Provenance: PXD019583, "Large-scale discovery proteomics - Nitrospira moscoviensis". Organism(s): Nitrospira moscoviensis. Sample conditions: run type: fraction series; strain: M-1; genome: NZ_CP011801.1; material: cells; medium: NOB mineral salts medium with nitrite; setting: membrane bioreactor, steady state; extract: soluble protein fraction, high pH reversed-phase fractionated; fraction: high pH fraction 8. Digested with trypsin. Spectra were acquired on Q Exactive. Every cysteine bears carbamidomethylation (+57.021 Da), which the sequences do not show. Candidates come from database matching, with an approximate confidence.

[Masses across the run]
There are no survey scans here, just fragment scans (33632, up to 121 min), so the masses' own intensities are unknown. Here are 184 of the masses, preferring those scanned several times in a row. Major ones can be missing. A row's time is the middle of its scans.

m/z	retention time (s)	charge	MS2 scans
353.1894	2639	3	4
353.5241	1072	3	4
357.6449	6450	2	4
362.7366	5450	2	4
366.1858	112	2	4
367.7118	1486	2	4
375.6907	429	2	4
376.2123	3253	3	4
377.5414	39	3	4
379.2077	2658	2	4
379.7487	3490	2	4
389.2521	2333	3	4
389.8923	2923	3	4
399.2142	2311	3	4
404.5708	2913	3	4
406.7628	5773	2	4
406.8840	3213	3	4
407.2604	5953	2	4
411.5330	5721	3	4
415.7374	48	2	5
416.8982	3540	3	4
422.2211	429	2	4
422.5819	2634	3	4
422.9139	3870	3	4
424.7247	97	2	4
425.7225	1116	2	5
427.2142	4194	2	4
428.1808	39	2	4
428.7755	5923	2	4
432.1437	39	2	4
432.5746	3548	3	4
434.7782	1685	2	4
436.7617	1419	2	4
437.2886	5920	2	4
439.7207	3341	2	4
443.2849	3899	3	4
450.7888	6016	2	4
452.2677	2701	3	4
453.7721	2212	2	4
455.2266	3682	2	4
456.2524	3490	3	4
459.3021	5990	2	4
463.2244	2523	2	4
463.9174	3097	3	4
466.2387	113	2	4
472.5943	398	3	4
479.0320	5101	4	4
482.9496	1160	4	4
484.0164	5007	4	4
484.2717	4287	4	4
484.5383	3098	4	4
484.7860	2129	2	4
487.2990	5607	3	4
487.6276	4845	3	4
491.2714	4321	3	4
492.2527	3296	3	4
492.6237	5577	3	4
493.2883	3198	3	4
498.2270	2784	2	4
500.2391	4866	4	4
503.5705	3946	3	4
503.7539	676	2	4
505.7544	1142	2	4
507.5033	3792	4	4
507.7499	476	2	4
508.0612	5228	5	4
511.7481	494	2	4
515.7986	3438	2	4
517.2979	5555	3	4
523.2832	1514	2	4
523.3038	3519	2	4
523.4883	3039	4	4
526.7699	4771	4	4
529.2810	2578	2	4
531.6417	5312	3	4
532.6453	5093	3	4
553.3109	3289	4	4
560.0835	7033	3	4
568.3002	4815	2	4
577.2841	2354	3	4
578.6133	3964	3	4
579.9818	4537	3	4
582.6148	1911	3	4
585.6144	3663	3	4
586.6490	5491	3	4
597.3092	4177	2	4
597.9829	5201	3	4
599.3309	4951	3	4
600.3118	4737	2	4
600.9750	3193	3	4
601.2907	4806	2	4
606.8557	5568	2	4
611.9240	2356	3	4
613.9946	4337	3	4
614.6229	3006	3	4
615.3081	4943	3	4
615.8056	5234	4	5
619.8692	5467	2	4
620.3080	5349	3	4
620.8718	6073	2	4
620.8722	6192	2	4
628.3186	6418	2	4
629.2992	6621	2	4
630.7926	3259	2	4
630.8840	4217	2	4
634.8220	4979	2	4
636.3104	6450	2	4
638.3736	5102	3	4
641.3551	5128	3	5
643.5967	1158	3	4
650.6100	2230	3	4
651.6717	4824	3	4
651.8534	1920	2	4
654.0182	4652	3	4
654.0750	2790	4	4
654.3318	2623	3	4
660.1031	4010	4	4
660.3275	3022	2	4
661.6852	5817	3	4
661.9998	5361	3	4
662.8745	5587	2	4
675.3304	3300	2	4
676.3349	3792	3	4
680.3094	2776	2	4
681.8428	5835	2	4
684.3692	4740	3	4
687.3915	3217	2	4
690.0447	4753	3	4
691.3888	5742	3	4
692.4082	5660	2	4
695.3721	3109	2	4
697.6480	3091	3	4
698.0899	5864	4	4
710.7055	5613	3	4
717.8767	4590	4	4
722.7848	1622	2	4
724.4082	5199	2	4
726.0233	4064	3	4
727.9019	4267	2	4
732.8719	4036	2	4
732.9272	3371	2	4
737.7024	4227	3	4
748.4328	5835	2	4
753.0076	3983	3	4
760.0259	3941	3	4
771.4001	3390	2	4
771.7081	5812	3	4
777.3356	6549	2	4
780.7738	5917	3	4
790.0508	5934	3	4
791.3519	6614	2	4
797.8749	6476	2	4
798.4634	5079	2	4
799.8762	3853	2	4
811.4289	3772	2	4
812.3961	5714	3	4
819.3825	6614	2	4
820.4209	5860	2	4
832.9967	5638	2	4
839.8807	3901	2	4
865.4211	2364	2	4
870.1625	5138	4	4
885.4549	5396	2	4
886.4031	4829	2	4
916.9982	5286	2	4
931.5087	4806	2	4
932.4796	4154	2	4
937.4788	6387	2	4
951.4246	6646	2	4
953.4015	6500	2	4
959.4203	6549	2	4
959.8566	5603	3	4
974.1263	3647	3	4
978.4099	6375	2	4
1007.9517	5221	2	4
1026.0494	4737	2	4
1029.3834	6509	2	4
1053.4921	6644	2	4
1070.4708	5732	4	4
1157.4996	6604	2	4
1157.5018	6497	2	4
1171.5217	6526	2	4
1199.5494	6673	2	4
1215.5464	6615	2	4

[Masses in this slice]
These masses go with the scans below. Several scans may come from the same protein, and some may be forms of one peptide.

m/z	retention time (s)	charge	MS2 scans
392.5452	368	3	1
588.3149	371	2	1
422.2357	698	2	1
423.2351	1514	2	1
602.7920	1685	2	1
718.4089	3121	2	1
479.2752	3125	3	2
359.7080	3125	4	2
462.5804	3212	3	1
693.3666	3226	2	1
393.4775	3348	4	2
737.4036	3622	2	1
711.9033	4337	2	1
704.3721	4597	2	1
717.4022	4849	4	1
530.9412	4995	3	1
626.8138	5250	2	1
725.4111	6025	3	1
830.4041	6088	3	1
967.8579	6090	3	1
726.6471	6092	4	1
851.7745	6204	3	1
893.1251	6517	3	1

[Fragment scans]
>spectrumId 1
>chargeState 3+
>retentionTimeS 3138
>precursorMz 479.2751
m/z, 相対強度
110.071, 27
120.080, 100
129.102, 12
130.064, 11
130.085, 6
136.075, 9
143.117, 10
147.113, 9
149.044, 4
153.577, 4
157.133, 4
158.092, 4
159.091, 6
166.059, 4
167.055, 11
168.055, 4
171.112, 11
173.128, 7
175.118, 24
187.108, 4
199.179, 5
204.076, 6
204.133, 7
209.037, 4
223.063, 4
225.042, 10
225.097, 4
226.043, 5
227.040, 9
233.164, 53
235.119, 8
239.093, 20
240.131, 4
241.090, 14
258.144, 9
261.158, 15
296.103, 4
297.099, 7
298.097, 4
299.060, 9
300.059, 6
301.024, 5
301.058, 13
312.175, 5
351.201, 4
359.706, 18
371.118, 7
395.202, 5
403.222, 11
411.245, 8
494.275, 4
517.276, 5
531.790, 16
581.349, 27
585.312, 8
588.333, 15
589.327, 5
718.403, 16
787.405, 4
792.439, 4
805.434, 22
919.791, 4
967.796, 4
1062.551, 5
Proposed peptide: FLLGSISHGIVHR
Match confidence: 99%
Alternative assignments: n/a
Source protein: Putative Universal stress protein (NITMOv2_3935, A0A0K2GH84)
Annotated peaks: Imm-H (110.071), Imm-F (120.080), internal LG-CO (143.117), y1-NH3 (158.092), internal LG (171.112), y1 (175.118), internal SH (225.097), a2 (233.164), internal LGS-H2O (240.131), internal LGS (258.144), b2 (261.158), y2 (312.175), y6 2+ (359.706), internal ISHG (395.202), y7 2+ (403.222), y3 (411.245), y9-H2O 2+ (494.275), y10 2+ (531.790), y5 (581.349), y11 2+ (588.333), b7 (718.403), y7 (805.434)

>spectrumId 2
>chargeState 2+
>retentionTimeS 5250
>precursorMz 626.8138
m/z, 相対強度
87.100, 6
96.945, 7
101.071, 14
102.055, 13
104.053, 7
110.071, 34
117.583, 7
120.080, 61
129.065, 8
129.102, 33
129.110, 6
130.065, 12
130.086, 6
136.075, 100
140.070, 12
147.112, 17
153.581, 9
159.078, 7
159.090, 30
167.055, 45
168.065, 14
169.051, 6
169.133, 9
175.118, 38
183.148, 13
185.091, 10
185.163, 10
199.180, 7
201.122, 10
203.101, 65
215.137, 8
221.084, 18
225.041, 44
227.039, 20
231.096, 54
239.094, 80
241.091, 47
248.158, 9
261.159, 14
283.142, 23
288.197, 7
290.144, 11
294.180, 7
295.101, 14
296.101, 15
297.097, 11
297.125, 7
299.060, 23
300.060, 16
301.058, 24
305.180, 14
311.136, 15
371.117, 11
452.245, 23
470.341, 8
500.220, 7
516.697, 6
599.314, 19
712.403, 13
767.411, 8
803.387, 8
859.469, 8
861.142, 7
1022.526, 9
Proposed peptide: TEYFLFFGTK
Match confidence: 99%
Alternative assignments: n/a
Source protein: Three-Cys-motif partner protein TcmP (NITMOv2_3048, A0A0K2GFT0)
Annotated peaks: Imm-E (102.055), Imm-F (120.080), y1-H2O (129.102), y1-NH3 (130.086), Imm-Y (136.075), y1 (147.112), a2 (203.101), b2 (231.096), y2 (248.158), y3 (305.180), y4 (452.245), y5 (599.314), y6 (712.403), y7 (859.469), y8 (1022.526)

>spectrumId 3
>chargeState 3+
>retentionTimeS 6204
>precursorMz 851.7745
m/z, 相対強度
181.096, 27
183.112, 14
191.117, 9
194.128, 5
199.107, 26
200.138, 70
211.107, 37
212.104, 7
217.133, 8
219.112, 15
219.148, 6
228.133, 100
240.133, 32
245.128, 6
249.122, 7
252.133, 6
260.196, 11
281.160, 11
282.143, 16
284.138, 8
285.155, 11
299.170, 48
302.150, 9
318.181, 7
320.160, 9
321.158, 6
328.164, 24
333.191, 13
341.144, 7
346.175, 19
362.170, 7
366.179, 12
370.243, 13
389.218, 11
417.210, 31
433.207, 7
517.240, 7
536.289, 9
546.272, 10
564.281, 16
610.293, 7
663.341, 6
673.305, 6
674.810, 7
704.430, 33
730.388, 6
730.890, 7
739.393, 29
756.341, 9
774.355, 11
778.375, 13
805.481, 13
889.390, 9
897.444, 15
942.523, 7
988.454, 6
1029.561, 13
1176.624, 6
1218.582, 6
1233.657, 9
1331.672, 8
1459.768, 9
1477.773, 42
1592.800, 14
Proposed peptide: NLAPTFAFVDPFGFSHTPFSLIK
Match confidence: 99%
Alternative assignments: n/a
Source protein: Three-Cys-motif partner protein TcmP (NITMOv2_3048, A0A0K2GFT0)
Annotated peaks: internal PT-H2O (181.096), internal FA-CO (191.117), internal PT (199.107), a2 (200.138), b2-NH3 (211.107), internal PF-CO (217.133), internal FA (219.112), b2 (228.133), internal PF (245.128), internal TF (249.122), y2 (260.196), b3-H2O (281.160), b3-NH3 (282.143), b3 (299.170), internal PFG (302.150), internal AFV (318.181), internal TFA (320.160), internal PTF-H2O (328.164), internal PTF (346.175), internal FVD (362.170), internal FAF (366.179), internal APTF (417.210), internal AFVD (433.207), internal PTFAF (564.281), internal PFGFSH (673.305), y6 (704.430), y13-H2O 2+ (730.388), y13-H2O 2+ 13C (730.890), y13 2+ (739.393), y7 (805.481), y9 (1029.561), y10 (1176.624), y11 (1233.657), y13-H2O (1459.768), y13 (1477.773), y14 (1592.800)

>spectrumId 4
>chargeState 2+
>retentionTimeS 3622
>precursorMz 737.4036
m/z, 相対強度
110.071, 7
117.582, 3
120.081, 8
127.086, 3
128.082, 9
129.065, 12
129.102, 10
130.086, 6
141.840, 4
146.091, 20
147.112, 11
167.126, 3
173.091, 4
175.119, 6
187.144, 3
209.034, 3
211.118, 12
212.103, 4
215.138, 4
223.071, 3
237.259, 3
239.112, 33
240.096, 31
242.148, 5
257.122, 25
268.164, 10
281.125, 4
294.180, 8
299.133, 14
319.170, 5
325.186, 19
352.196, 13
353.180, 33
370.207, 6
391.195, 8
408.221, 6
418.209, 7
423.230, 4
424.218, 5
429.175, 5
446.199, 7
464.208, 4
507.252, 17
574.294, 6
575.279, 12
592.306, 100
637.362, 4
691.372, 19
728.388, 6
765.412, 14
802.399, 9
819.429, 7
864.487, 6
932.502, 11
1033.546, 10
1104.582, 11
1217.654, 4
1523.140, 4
Proposed peptide: QQIATLQVPSNFK
Match confidence: 99%
Alternative assignments: n/a
Source protein: Three-Cys-motif partner protein TcmP (NITMOv2_3048, A0A0K2GFT0)
Annotated peaks: Imm-F (120.081), y1-H2O (129.102), y1-NH3 (130.086), y1 (147.112), internal AT (173.091), internal TL-CO (187.144), internal TL (215.138), b2-H2O (239.112), b2-NH3 (240.096), internal QI (242.148), b2 (257.122), internal PSN-H2O (281.125), y2 (294.180), internal PSN (299.133), internal QVP (325.186), b3-H2O (352.196), b3-NH3 (353.180), b3 (370.207), y3-NH3 (391.195), y3 (408.221), b4-H2O (423.230), b4-NH3 (424.218), internal PSNF (446.199), y5-H2O (574.294), y5-NH3 (575.279), y5 (592.306), b6-H2O (637.362), y6 (691.372), precursor-H2O 2+ (728.388), b7-H2O (765.412), y7-NH3 (802.399), y7 (819.429), b8-H2O (864.487), y8 (932.502), y9 (1033.546), y10 (1104.582)

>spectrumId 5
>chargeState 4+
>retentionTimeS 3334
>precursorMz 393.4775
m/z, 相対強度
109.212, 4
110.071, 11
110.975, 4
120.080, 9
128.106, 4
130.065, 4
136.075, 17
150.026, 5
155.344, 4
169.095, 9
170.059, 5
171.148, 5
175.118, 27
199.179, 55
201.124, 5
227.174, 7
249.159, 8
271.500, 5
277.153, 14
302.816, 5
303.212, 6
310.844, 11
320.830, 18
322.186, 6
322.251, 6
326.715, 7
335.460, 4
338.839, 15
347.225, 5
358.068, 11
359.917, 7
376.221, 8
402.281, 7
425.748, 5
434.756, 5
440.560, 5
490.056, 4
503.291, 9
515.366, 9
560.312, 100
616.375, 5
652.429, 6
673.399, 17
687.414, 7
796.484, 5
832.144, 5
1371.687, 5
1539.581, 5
Proposed peptide: YLVVEVTDHLVKR
Match confidence: 99%
Alternative assignments: n/a
Source protein: Toxin-antitoxin system, toxin component, PIN family (NITMOv2_1542, A0A0K2GBK9)
Annotated peaks: Imm-H (110.071), Imm-Y (136.075), y1 (175.118), a2 (249.159), b2 (277.153), y2 (303.212), y5 2+ (326.715), b3 (376.221), y3 (402.281), y7-H2O 2+ (425.748), y7 2+ (434.756), y4 (515.366), y5 (652.429)

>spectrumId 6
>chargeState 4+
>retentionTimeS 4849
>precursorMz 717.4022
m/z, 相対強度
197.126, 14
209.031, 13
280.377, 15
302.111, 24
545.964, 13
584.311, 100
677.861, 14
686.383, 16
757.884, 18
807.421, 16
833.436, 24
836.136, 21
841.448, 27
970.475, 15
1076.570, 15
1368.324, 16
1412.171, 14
Proposed peptide: SRVTELFVGSVSHDVLLHGGTTTLIVK as its M+1 isotope
Match confidence: 60%
Alternative assignments: n/a
Source protein: Putative Universal stress protein (NITMOv2_3935, A0A0K2GH84), if the peptide is right
Annotated peaks: b6 (686.383), b14 2+ (757.884), b15 2+ (807.421), b7 (833.436), b10 (1076.570)

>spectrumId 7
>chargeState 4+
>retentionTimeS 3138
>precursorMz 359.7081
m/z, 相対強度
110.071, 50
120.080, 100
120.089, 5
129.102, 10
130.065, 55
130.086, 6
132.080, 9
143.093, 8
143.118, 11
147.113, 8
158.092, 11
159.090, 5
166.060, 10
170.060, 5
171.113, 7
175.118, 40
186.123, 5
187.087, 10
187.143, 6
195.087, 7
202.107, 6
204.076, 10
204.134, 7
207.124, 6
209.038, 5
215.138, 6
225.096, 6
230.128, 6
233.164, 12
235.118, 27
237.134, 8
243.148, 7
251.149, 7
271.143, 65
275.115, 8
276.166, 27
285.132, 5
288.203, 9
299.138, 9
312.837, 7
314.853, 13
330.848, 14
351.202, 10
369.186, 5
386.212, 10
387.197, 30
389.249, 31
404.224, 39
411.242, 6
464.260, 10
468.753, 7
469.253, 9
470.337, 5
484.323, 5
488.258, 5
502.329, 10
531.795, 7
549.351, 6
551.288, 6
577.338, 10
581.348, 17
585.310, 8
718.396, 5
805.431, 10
The same neutral mass as scan 1, at another charge and at about the same time. Shared peaks include that scan's y1, y3, y5, y7 and y10 2+.
Proposed peptide: FLLGSISHGIVHR
Match confidence: 99%
Alternative assignments: n/a
Source protein: Putative Universal stress protein (NITMOv2_3935, A0A0K2GH84)
Annotated peaks: Imm-H (110.071), Imm-F (120.080), y1-NH3 (158.092), y1 (175.118), a2 (233.164), b2-H2O (243.148), y6-NH3 2+ (351.202), y3 (411.242), y10 2+ (531.795), y5 (581.348), y6 (718.396), y7 (805.431)
Likely co-fragmented peptide: VHGLGLLTLR (3+), giving b2 (237.134), y2 (288.203), y3 (389.249), b5 (464.260), y4 (502.329), b6 (577.338)

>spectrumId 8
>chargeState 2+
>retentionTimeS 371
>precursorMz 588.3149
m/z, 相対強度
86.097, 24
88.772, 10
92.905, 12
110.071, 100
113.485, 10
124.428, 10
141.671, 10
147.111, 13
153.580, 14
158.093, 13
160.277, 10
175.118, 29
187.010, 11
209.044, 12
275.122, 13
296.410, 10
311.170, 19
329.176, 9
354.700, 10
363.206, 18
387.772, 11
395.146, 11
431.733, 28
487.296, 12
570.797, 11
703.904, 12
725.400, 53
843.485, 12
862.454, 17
Proposed peptide: EAIHHTAQIR
Match confidence: 90%
Alternative assignments: n/a
Source protein: Three-Cys-motif partner protein TcmP (NITMOv2_3048, A0A0K2GFT0)
Annotated peaks: Imm-L/I (86.097), Imm-H (110.071), y1-NH3 (158.093), y1 (175.118), internal HH (275.122), y6 2+ (363.206), y7 2+ (431.733), y4 (487.296), y6 (725.400), y7 (862.454)

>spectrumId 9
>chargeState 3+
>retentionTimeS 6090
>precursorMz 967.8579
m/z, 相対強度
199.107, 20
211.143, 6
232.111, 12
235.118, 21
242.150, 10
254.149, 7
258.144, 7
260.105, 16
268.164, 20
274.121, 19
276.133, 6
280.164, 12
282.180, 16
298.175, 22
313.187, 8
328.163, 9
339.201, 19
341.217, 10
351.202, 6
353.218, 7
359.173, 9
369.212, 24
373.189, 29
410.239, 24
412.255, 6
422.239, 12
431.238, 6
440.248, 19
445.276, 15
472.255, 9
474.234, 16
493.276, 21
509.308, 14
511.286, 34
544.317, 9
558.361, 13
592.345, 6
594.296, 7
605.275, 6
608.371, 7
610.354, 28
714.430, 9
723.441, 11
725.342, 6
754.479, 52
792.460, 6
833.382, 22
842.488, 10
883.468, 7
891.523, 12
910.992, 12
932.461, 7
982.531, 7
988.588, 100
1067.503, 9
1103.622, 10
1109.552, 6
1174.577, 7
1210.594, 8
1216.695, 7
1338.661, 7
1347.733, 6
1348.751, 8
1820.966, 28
Proposed peptide: TPVAAAVLCVVPTFQMLDPHPVIGLQK
Match confidence: 99%
Alternative assignments: n/a
Source protein: Putative Universal stress protein (NITMOv2_3935, A0A0K2GH84)
Annotated peaks: b2 (199.107), internal CV-CO (232.111), internal PH (235.118), internal LQ (242.150), y2-NH3 (258.144), internal CV (260.105), internal PVA (268.164), internal LC (274.121), internal FQ (276.133), b3-H2O (280.164), b3 (298.175), internal VAAA (313.187), internal PVAA (339.201), a4 (341.217), b4-H2O (351.202), internal CVV (359.173), b4 (369.212), internal VLC (373.189), internal PVAAA (410.239), a5 (412.255), b5-H2O (422.239), internal PHPV (431.238), b5 (440.248), y4 (445.276), internal VLCV (472.255), internal PTFQ (474.234), b6-H2O (493.276), internal PVAAAV (509.308), b6 (511.286), y5 (558.361), b7-H2O (592.345), internal PTFQM (605.275), internal PVIGLQ (608.371), b7 (610.354), b8 (723.441), y7 (754.479), b9 (883.468), y16 2+ (910.992), b10 (982.531), y9 (988.588), y10 (1103.622), y11 (1216.695), y12 (1347.733), y16 (1820.966)

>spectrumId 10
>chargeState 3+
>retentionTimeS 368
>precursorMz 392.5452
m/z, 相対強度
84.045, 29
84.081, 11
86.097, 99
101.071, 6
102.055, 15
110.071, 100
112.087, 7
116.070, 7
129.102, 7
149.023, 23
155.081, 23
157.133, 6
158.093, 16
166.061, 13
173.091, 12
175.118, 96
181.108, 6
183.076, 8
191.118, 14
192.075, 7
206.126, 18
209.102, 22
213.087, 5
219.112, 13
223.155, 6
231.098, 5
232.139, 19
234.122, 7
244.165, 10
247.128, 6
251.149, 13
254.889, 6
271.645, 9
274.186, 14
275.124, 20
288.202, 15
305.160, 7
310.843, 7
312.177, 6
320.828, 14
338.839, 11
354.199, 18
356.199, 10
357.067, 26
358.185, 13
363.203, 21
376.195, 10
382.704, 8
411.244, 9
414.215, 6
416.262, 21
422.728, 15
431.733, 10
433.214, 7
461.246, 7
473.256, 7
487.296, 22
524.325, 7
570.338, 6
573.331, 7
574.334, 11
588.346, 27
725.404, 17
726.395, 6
The same neutral mass as scan 8, in a different charge state and at about the same time. The peaks in common include that scan's y1, y4, y6, y6 2+ and y7 2+.
Proposed peptide: EAIHHTAQIR
Match confidence: 99%
Alternative assignments: n/a
Source protein: Three-Cys-motif partner protein TcmP (NITMOv2_3048, A0A0K2GFT0)
Annotated peaks: Imm-E-H2O (84.045), Imm-L/I (86.097), Imm-Q (101.071), a1 (102.055), Imm-H (110.071), Imm-R-NH3 (112.087), y1-NH3 (158.093), a2 (173.091), y1 (175.118), b2-H2O (183.076), internal IH-CO (223.155), internal HH-CO (247.128), internal IH (251.149), internal HH (275.124), y2 (288.202), y6-H2O 2+ (354.199), y6 2+ (363.203), y3 (416.262), y7-H2O 2+ (422.728), y7 2+ (431.733), b4-H2O (433.214), y4 (487.296), y5-H2O (570.338), y5 (588.346), y6 (725.404)

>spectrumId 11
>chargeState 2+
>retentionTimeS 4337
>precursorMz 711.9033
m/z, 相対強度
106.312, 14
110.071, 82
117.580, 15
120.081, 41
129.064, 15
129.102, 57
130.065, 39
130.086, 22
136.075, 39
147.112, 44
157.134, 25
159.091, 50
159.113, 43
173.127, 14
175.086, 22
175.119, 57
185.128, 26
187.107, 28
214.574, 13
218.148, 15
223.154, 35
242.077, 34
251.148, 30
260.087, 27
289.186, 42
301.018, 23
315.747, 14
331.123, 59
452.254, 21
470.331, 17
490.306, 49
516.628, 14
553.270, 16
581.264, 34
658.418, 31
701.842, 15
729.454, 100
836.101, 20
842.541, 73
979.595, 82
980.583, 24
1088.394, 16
Proposed peptide: GSDALHLASALVLR
Match confidence: 99%
Alternative assignments: n/a
Source protein: Toxin-antitoxin system, toxin component, PIN family (NITMOv2_1542, A0A0K2GBK9)
Annotated peaks: Imm-H (110.071), internal AL-CO (157.134), y1 (175.119), internal AL (185.128), internal LH-CO (223.154), b3-H2O (242.077), internal LH (251.148), b3 (260.087), b4 (331.123), y9 2+ (490.306), a6 (553.270), b6 (581.264), y6 (658.418), y7 (729.454), y8 (842.541), y9 (979.595)

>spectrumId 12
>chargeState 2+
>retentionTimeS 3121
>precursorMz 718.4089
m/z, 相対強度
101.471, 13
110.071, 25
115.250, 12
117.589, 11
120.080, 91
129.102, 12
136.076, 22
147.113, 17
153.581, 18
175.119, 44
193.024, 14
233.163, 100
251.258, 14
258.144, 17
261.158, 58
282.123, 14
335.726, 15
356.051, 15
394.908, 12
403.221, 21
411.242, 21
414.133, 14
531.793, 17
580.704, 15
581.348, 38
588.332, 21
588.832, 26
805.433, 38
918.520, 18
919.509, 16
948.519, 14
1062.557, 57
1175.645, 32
The same neutral mass as scan 7, at another charge and at about the same time. Shared peaks include that scan's y1, y3, y5, y7 and y10 2+.
Proposed peptide: FLLGSISHGIVHR
Match confidence: 99%
Alternative assignments: n/a
Source protein: Putative Universal stress protein (NITMOv2_3935, A0A0K2GH84)
Annotated peaks: Imm-H (110.071), Imm-F (120.080), y1 (175.119), a2 (233.163), internal LGS (258.144), b2 (261.158), y7 2+ (403.221), y3 (411.242), y10 2+ (531.793), y5 (581.348), y11 2+ (588.332), y11 2+ 13C (588.832), y7 (805.433), y8 (918.520), y11 (1175.645)

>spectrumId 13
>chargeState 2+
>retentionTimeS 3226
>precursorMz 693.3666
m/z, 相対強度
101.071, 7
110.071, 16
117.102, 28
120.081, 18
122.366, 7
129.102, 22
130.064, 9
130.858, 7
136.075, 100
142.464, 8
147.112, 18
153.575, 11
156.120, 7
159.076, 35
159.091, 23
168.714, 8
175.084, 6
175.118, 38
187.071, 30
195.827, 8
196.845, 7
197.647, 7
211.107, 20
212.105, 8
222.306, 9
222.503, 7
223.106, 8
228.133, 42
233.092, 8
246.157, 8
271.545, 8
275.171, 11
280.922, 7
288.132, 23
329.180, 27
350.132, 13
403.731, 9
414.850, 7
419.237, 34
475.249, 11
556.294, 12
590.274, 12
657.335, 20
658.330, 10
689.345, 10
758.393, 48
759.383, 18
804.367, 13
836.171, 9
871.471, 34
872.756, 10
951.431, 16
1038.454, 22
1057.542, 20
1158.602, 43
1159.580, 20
Proposed peptide: VQTWLTTHPFR
Match confidence: 99%
Alternative assignments: n/a
Source protein: Putative Universal stress protein (NITMOv2_3935, A0A0K2GH84)
Annotated peaks: Imm-Q (101.071), Imm-H (110.071), Imm-F (120.081), Imm-W (159.091), y1 (175.118), b2-NH3 (211.107), b2 (228.133), internal TW (288.132), b3 (329.180), y3 (419.237), b8-H2O 2+ (475.249), y4 (556.294), y5 (657.335), y6 (758.393), y7 (871.471), y8 (1057.542), y9 (1158.602)

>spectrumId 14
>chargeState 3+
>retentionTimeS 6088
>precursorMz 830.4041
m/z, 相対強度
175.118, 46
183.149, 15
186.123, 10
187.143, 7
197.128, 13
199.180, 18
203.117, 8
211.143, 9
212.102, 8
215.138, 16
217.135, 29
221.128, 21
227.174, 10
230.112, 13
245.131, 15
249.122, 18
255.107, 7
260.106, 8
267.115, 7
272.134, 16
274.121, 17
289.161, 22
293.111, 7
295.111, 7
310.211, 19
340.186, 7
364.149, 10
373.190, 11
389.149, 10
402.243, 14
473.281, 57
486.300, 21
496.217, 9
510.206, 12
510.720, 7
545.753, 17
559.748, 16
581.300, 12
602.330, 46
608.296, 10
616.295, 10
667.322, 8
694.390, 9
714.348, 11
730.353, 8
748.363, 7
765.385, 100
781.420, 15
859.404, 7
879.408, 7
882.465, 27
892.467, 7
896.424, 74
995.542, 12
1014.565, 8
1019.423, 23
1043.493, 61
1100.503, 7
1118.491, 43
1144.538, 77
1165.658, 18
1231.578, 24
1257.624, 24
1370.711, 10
Proposed peptide: LMQNDKCEVLITFMYEAINR as its M+1 isotope
Match confidence: 99%
Alternative assignments: n/a
Source protein: Three-Cys-motif partner protein TcmP (NITMOv2_3048, A0A0K2GFT0)
Annotated peaks: y1 (175.118), internal IT-CO (187.143), internal IT-H2O (197.128), internal LI-CO (199.180), internal IT (215.138), a2 (217.135), internal TF-CO (221.128), internal LI (227.174), b2 (245.131), internal TF (249.122), internal MQ (260.106), internal MY-CO (267.115), y2-NH3 (272.134), y2 (289.161), internal YE (293.111), internal MY (295.111), internal YEA (364.149), b3 (373.190), internal CEV (389.149), y3 (402.243), y4 (473.281), b9 2+ (559.748), b10 2+ (616.295), b12-H2O 2+ (714.348), b6 (730.353), y6-NH3 (748.363), y6 (765.385), y7 (896.424), b8 (1019.423), y8 (1043.493), b9 (1118.491), y9 (1144.538), b10 (1231.578), y10 (1257.624), y11 (1370.711)

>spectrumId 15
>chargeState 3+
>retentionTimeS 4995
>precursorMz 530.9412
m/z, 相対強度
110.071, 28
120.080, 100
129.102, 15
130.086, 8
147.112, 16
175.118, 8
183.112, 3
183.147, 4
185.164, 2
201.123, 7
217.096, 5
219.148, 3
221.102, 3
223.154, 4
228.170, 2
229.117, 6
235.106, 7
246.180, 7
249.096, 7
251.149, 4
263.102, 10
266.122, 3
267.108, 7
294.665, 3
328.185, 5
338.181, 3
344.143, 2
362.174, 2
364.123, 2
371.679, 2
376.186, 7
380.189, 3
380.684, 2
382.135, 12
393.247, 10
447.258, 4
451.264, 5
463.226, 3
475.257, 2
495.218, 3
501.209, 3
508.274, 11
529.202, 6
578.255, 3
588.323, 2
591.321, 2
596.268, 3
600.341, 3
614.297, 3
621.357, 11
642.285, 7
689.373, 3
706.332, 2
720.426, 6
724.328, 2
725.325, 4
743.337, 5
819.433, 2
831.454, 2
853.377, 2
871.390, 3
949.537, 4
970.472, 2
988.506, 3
Proposed peptide: FDEHLTQVLDFVK
Match confidence: 99%
Alternative assignments: n/a
Source protein: Three-Cys-motif partner protein TcmP (NITMOv2_3048, A0A0K2GFT0)
Annotated peaks: Imm-H (110.071), Imm-F (120.080), y1-H2O (129.102), y1-NH3 (130.086), y1 (147.112), internal LD-CO (201.123), internal HL-CO (223.154), y2-H2O (228.170), internal LD (229.117), a2 (235.106), y2 (246.180), internal EH-H2O (249.096), internal HL (251.149), b2 (263.102), internal EH (267.108), internal VLD (328.185), internal DEH-H2O (364.123), internal LDF (376.186), internal EHL (380.189), internal DEH (382.135), y3 (393.247), internal DEHL (495.218), a4 (501.209), y4 (508.274), b4 (529.202), y10 2+ (600.341), y5 (621.357), b5 (642.285), y6 (720.426), b6-H2O (725.325), b6 (743.337), y7-NH3 (831.454), b7-H2O (853.377), b7 (871.390), y8 (949.537)

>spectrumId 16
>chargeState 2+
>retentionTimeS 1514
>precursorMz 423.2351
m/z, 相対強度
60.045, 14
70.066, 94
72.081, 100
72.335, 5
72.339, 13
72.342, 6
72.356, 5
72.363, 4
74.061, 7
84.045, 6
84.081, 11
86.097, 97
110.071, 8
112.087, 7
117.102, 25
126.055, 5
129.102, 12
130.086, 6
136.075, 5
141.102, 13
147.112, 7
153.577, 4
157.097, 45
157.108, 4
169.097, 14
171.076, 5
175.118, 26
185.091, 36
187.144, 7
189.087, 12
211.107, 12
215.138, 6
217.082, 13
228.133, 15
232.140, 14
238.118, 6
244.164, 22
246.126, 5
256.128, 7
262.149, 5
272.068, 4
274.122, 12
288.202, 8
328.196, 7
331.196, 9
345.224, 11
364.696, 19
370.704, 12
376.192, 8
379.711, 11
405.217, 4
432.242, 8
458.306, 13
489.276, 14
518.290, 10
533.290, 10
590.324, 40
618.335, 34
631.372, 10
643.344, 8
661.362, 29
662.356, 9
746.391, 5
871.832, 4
Proposed peptide: VQCLLGR
Match confidence: 99%
Alternative assignments: n/a
Source protein: Three-Cys-motif partner protein TcmP (NITMOv2_3048, A0A0K2GFT0)
Annotated peaks: Imm-V (72.081), Imm-Q-NH3 (84.045), Imm-L/I (86.097), Imm-R-NH3 (112.087), y1-H2O (157.108), y1 (175.118), b2-NH3 (211.107), b2 (228.133), y2 (232.140), y3-NH3 (328.196), y3 (345.224), y4 (458.306), y5 (618.335), y6 (746.391)

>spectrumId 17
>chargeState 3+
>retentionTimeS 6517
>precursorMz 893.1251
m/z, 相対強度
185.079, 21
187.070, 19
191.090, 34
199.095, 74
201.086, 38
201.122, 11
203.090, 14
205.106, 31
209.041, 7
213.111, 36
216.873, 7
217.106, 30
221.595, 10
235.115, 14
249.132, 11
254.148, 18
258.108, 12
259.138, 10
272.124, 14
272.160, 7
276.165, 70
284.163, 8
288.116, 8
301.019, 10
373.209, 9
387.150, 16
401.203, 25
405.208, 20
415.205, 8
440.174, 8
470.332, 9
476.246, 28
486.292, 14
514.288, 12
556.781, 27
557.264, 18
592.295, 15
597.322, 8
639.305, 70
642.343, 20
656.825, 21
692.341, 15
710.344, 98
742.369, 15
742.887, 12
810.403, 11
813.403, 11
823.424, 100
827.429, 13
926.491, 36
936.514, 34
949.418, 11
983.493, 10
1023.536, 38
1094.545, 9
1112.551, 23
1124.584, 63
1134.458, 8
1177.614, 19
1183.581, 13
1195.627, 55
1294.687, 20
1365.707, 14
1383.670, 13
Proposed peptide: LSAELQNAVGEAEAVATSLLAYAETR
Match confidence: 99%
Alternative assignments: n/a
Source protein: Toxin-antitoxin system, toxin component, PIN family (NITMOv2_1542, A0A0K2GBK9)
Annotated peaks: internal GE (187.070), internal AE (201.086), b2 (201.122), b3-H2O (254.148), internal GEA (258.108), y2-NH3 (259.138), internal AEA (272.124), b3 (272.160), y2 (276.165), internal SAE (288.116), a4 (373.209), internal GEAE (387.150), b4 (401.203), y3 (405.208), y4 (476.246), a5 (486.292), b5 (514.288), y5 (639.305), b6 (642.343), y6-H2O (692.341), y6 (710.344), b8-NH3 (810.403), y7 (823.424), b8 (827.429), b9 (926.491), y8 (936.514), y9 (1023.536), b11-H2O (1094.545), b11 (1112.551), y10 (1124.584), y11-H2O (1177.614), b12 (1183.581), y11 (1195.627), y12 (1294.687), b14 (1383.670)

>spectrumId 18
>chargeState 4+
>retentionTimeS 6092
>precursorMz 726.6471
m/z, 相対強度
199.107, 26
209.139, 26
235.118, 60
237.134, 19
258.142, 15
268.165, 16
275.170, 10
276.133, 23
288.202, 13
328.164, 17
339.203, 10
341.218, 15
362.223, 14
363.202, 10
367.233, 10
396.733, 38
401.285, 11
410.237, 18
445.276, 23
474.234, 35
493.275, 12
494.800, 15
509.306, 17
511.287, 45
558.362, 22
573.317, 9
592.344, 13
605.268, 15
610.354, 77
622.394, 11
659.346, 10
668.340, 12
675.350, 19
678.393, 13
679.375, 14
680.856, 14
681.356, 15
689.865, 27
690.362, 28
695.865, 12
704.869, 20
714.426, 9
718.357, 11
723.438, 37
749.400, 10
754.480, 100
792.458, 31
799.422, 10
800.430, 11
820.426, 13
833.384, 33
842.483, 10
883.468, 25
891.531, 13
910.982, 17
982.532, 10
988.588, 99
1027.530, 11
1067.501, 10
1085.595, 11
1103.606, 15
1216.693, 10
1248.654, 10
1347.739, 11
Proposed peptide: TPVAAAVLCVVPTFQMLDPHPVIGLQK as its M+2 isotope
Match confidence: 99%
Alternative assignments: n/a
Source protein: Putative Universal stress protein (NITMOv2_3935, A0A0K2GH84)
Annotated peaks: b2 (199.107), internal PH (235.118), y2-NH3 (258.142), internal PVA (268.165), y2 (275.170), internal FQ (276.133), internal PVAA (339.203), internal PVIG (367.233), internal PVAAA (410.237), y4 (445.276), internal PTFQ (474.234), b6-H2O (493.275), y9 2+ (494.800), internal PVAAAV (509.306), b6 (511.287), y5 (558.362), b7-H2O (592.344), b7 (610.354), internal PTFQML (718.357), b8 (723.438), y7 (754.480), b9 (883.468), y8 (891.531), y16 2+ (910.982), b10 (982.532), y9 (988.588), y10-H2O (1085.595), y10 (1103.606), y11 (1216.693), b24-H2O 2+ (1248.654), y12 (1347.739)

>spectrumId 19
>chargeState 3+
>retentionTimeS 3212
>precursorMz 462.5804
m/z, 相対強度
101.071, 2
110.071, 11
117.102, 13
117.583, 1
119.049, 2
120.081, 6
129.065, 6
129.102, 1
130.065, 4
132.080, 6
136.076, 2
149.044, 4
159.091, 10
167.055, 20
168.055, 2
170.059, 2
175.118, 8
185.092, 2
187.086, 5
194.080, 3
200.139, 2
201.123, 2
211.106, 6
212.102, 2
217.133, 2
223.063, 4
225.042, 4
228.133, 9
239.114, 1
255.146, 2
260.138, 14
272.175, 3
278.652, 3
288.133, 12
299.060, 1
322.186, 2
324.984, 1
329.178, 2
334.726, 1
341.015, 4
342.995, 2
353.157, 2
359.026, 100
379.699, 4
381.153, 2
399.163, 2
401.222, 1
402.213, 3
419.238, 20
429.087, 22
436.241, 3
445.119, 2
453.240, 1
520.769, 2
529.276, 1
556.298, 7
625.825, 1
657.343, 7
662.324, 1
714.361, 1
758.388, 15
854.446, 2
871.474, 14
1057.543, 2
Same neutral mass as scan 13, in a different charge state and at about the same time. The peaks in common include that scan's b3, y1, y3, y4, y5, y6, y7 and y8.
Proposed peptide: VQTWLTTHPFR
Match confidence: 99%
Alternative assignments: n/a
Source protein: Putative Universal stress protein (NITMOv2_3935, A0A0K2GH84)
Annotated peaks: Imm-Q (101.071), Imm-H (110.071), Imm-F (120.081), Imm-W (159.091), y1 (175.118), a2 (200.139), b2-NH3 (211.106), b2 (228.133), y4 2+ (278.652), y2 (322.186), b3 (329.178), y6 2+ (379.699), y3-NH3 (402.213), y3 (419.238), y7 2+ (436.241), internal LTTH (453.240), y8-NH3 2+ (520.769), y8 2+ (529.276), y4 (556.298), y5 (657.343), y6 (758.388), y7-NH3 (854.446), y7 (871.474), y8 (1057.543)

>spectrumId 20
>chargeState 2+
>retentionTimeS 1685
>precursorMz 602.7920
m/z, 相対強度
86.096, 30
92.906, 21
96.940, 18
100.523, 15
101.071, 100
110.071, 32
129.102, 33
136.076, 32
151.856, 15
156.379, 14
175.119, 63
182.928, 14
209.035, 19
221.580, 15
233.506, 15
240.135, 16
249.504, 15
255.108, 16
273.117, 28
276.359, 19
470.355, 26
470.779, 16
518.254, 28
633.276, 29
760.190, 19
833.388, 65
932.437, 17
Proposed peptide: GSQVTVDDVER
Match confidence: 99%
Alternative assignments: n/a
Source protein: Three-Cys-motif partner protein TcmP (NITMOv2_3048, A0A0K2GFT0)
Annotated peaks: Imm-Q (101.071), y1 (175.119), b3-H2O (255.108), b3 (273.117), y4 (518.254), y5 (633.276), y7 (833.388)

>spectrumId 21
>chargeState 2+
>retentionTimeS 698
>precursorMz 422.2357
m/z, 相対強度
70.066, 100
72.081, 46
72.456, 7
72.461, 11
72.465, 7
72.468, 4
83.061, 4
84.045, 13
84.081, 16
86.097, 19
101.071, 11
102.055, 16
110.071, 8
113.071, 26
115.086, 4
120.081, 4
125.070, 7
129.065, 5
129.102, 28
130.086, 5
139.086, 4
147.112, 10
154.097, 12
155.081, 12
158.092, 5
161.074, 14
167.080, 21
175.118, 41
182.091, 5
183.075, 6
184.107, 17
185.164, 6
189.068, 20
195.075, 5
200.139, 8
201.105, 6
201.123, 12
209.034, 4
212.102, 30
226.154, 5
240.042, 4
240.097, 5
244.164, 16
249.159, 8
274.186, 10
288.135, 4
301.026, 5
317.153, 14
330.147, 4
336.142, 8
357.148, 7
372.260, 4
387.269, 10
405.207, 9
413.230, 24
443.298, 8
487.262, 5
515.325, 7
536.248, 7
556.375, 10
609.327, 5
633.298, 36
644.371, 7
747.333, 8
Proposed peptide: QAEQLVR
Match confidence: 99%
Alternative assignments: n/a
Source protein: Putative Universal stress protein (NITMOv2_3935, A0A0K2GH84)
Annotated peaks: Imm-V (72.081), Imm-E-H2O (84.045), Imm-L/I (86.097), a1 (101.071), Imm-E (102.055), y1-NH3 (158.092), y1 (175.118), b2-H2O (182.091), b2-NH3 (183.075), y2 (274.186), y3 (387.269), precursor-H2O 2+ (413.230), y4 (515.325), y5 (644.371)
Likely co-fragmented peptide: GMVLAKPK (2+), giving y1 (147.112), b2 (189.068), y2 (244.164), b3 (288.135), y3 (372.260), y4 (443.298), y5 (556.375)

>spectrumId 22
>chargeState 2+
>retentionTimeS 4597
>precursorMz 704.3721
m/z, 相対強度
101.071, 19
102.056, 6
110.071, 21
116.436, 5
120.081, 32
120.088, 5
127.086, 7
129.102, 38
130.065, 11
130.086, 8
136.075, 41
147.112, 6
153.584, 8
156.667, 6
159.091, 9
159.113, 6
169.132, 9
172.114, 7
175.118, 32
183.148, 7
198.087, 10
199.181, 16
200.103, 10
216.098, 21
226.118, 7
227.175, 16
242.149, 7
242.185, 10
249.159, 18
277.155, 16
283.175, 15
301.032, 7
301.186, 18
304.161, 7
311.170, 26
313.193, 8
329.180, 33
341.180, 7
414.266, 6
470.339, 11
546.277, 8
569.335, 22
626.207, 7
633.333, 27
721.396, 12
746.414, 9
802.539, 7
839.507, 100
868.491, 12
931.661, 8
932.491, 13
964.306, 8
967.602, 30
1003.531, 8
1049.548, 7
Proposed peptide: YLQAWLPIM(ox)TR
Match confidence: 99%
Alternative assignments: n/a
Source protein: Three-Cys-motif partner protein TcmP (NITMOv2_3048, A0A0K2GFT0)
Annotated peaks: Imm-Q (101.071), Imm-Y (136.075), Imm-W (159.091), y1 (175.118), a2 (249.159), b2 (277.155), y5-CH4SO (569.335), y5 (633.333), y6 (746.414), y7-CH4SO (868.491), y7 (932.491), y8 (1003.531)

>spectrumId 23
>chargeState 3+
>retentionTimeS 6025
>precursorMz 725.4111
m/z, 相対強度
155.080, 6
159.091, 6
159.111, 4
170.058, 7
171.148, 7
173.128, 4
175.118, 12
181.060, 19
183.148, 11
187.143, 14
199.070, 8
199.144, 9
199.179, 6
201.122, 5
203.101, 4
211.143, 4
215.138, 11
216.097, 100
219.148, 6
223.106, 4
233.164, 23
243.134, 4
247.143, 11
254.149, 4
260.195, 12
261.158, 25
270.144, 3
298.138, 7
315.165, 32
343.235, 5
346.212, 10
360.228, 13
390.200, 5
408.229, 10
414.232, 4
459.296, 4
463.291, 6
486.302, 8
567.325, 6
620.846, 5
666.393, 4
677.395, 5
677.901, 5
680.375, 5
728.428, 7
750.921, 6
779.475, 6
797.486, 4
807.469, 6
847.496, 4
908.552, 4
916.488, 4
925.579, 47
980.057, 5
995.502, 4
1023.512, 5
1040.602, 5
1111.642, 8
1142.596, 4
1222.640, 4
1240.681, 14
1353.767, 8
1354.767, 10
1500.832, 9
Proposed peptide: SQVVFLFIEADPARLEVLK
Match confidence: 99%
Alternative assignments: n/a
Source protein: Three-Cys-motif partner protein TcmP (NITMOv2_3048, A0A0K2GFT0)
Annotated peaks: internal VV-CO (171.148), b2-NH3 (199.070), internal VV (199.144), internal IE-CO (215.138), b2 (216.097), internal VF-CO (219.148), internal FL-CO (233.164), internal IE (243.134), internal VF (247.143), y2 (260.195), internal FL (261.158), b3-NH3 (298.138), b3 (315.165), internal VVF (346.212), internal VFL (360.228), internal FIE (390.200), internal FLF (408.229), b4 (414.232), internal VVFL (459.296), y8 2+ (463.291), internal PARLE (567.325), y11 2+ (620.846), internal PARLEV (666.393), y12 2+ (677.395), y12 2+ 13C (677.901), y13 2+ (750.921), y14 2+ (807.469), y8-NH3 (908.552), y8 (925.579), y17 2+ (980.057), y9 (1040.602), y10 (1111.642), y11 (1240.681), y12 (1353.767), y12 13C (1354.767), y13 (1500.832)

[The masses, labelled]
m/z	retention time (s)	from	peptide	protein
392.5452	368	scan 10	EAIHHTAQIR	Three-Cys-motif partner protein TcmP (A0A0K2GFT0)
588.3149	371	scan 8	EAIHHTAQIR	Three-Cys-motif partner protein TcmP (A0A0K2GFT0)
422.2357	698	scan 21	QAEQLVR	Putative Universal stress protein (A0A0K2GH84)
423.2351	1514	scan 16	VQCLLGR	Three-Cys-motif partner protein TcmP (A0A0K2GFT0)
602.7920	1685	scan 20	GSQVTVDDVER	Three-Cys-motif partner protein TcmP (A0A0K2GFT0)
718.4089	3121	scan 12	FLLGSISHGIVHR	Putative Universal stress protein (A0A0K2GH84)
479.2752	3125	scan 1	FLLGSISHGIVHR	Putative Universal stress protein (A0A0K2GH84)
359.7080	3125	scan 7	FLLGSISHGIVHR	Putative Universal stress protein (A0A0K2GH84)
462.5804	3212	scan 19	VQTWLTTHPFR	Putative Universal stress protein (A0A0K2GH84)
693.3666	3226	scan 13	VQTWLTTHPFR	Putative Universal stress protein (A0A0K2GH84)
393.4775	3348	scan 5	YLVVEVTDHLVKR	Toxin-antitoxin system, toxin component, PIN family (A0A0K2GBK9)
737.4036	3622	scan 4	QQIATLQVPSNFK	Three-Cys-motif partner protein TcmP (A0A0K2GFT0)
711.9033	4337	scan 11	GSDALHLASALVLR	Toxin-antitoxin system, toxin component, PIN family (A0A0K2GBK9)
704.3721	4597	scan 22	YLQAWLPIM(ox)TR	Three-Cys-motif partner protein TcmP (A0A0K2GFT0)
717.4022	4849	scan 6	SRVTELFVGSVSHDVLLHGGTTTLIVK as its M+1 isotope (uncertain)	Putative Universal stress protein (A0A0K2GH84), if the peptide is right
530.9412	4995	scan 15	FDEHLTQVLDFVK	Three-Cys-motif partner protein TcmP (A0A0K2GFT0)
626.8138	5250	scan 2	TEYFLFFGTK	Three-Cys-motif partner protein TcmP (A0A0K2GFT0)
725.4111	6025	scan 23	SQVVFLFIEADPARLEVLK	Three-Cys-motif partner protein TcmP (A0A0K2GFT0)
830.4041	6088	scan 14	LMQNDKCEVLITFMYEAINR as its M+1 isotope	Three-Cys-motif partner protein TcmP (A0A0K2GFT0)
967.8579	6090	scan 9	TPVAAAVLCVVPTFQMLDPHPVIGLQK	Putative Universal stress protein (A0A0K2GH84)
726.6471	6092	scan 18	TPVAAAVLCVVPTFQMLDPHPVIGLQK as its M+2 isotope	Putative Universal stress protein (A0A0K2GH84)
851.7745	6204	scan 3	NLAPTFAFVDPFGFSHTPFSLIK	Three-Cys-motif partner protein TcmP (A0A0K2GFT0)
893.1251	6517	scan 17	LSAELQNAVGEAEAVATSLLAYAETR	Toxin-antitoxin system, toxin component, PIN family (A0A0K2GBK9)

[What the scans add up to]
- Scans 1, 7, 9, 12, 13, 18, 19 and 21: 4 peptides of Putative Universal stress protein (NITMOv2_3935, A0A0K2GH84). These scans cover residues 164-201, 209-215 and 264-276 of its 285 residues. Scan 6 may belong here too.
- Scans 2, 3, 4, 8, 10, 14, 15, 16, 20, 22 and 23: 10 peptides of Three-Cys-motif partner protein TcmP (NITMOv2_3048, A0A0K2GFT0). These scans cover residues 24-34, 65-126, 131-153, 155-174, 239-248 and 302-312 of its 364 residues.
- Scans 5, 11 and 17: 3 peptides of Toxin-antitoxin system, toxin component, PIN family (NITMOv2_1542, A0A0K2GBK9). These scans cover residues 19-44, 75-87 and 99-112 of its 144 residues.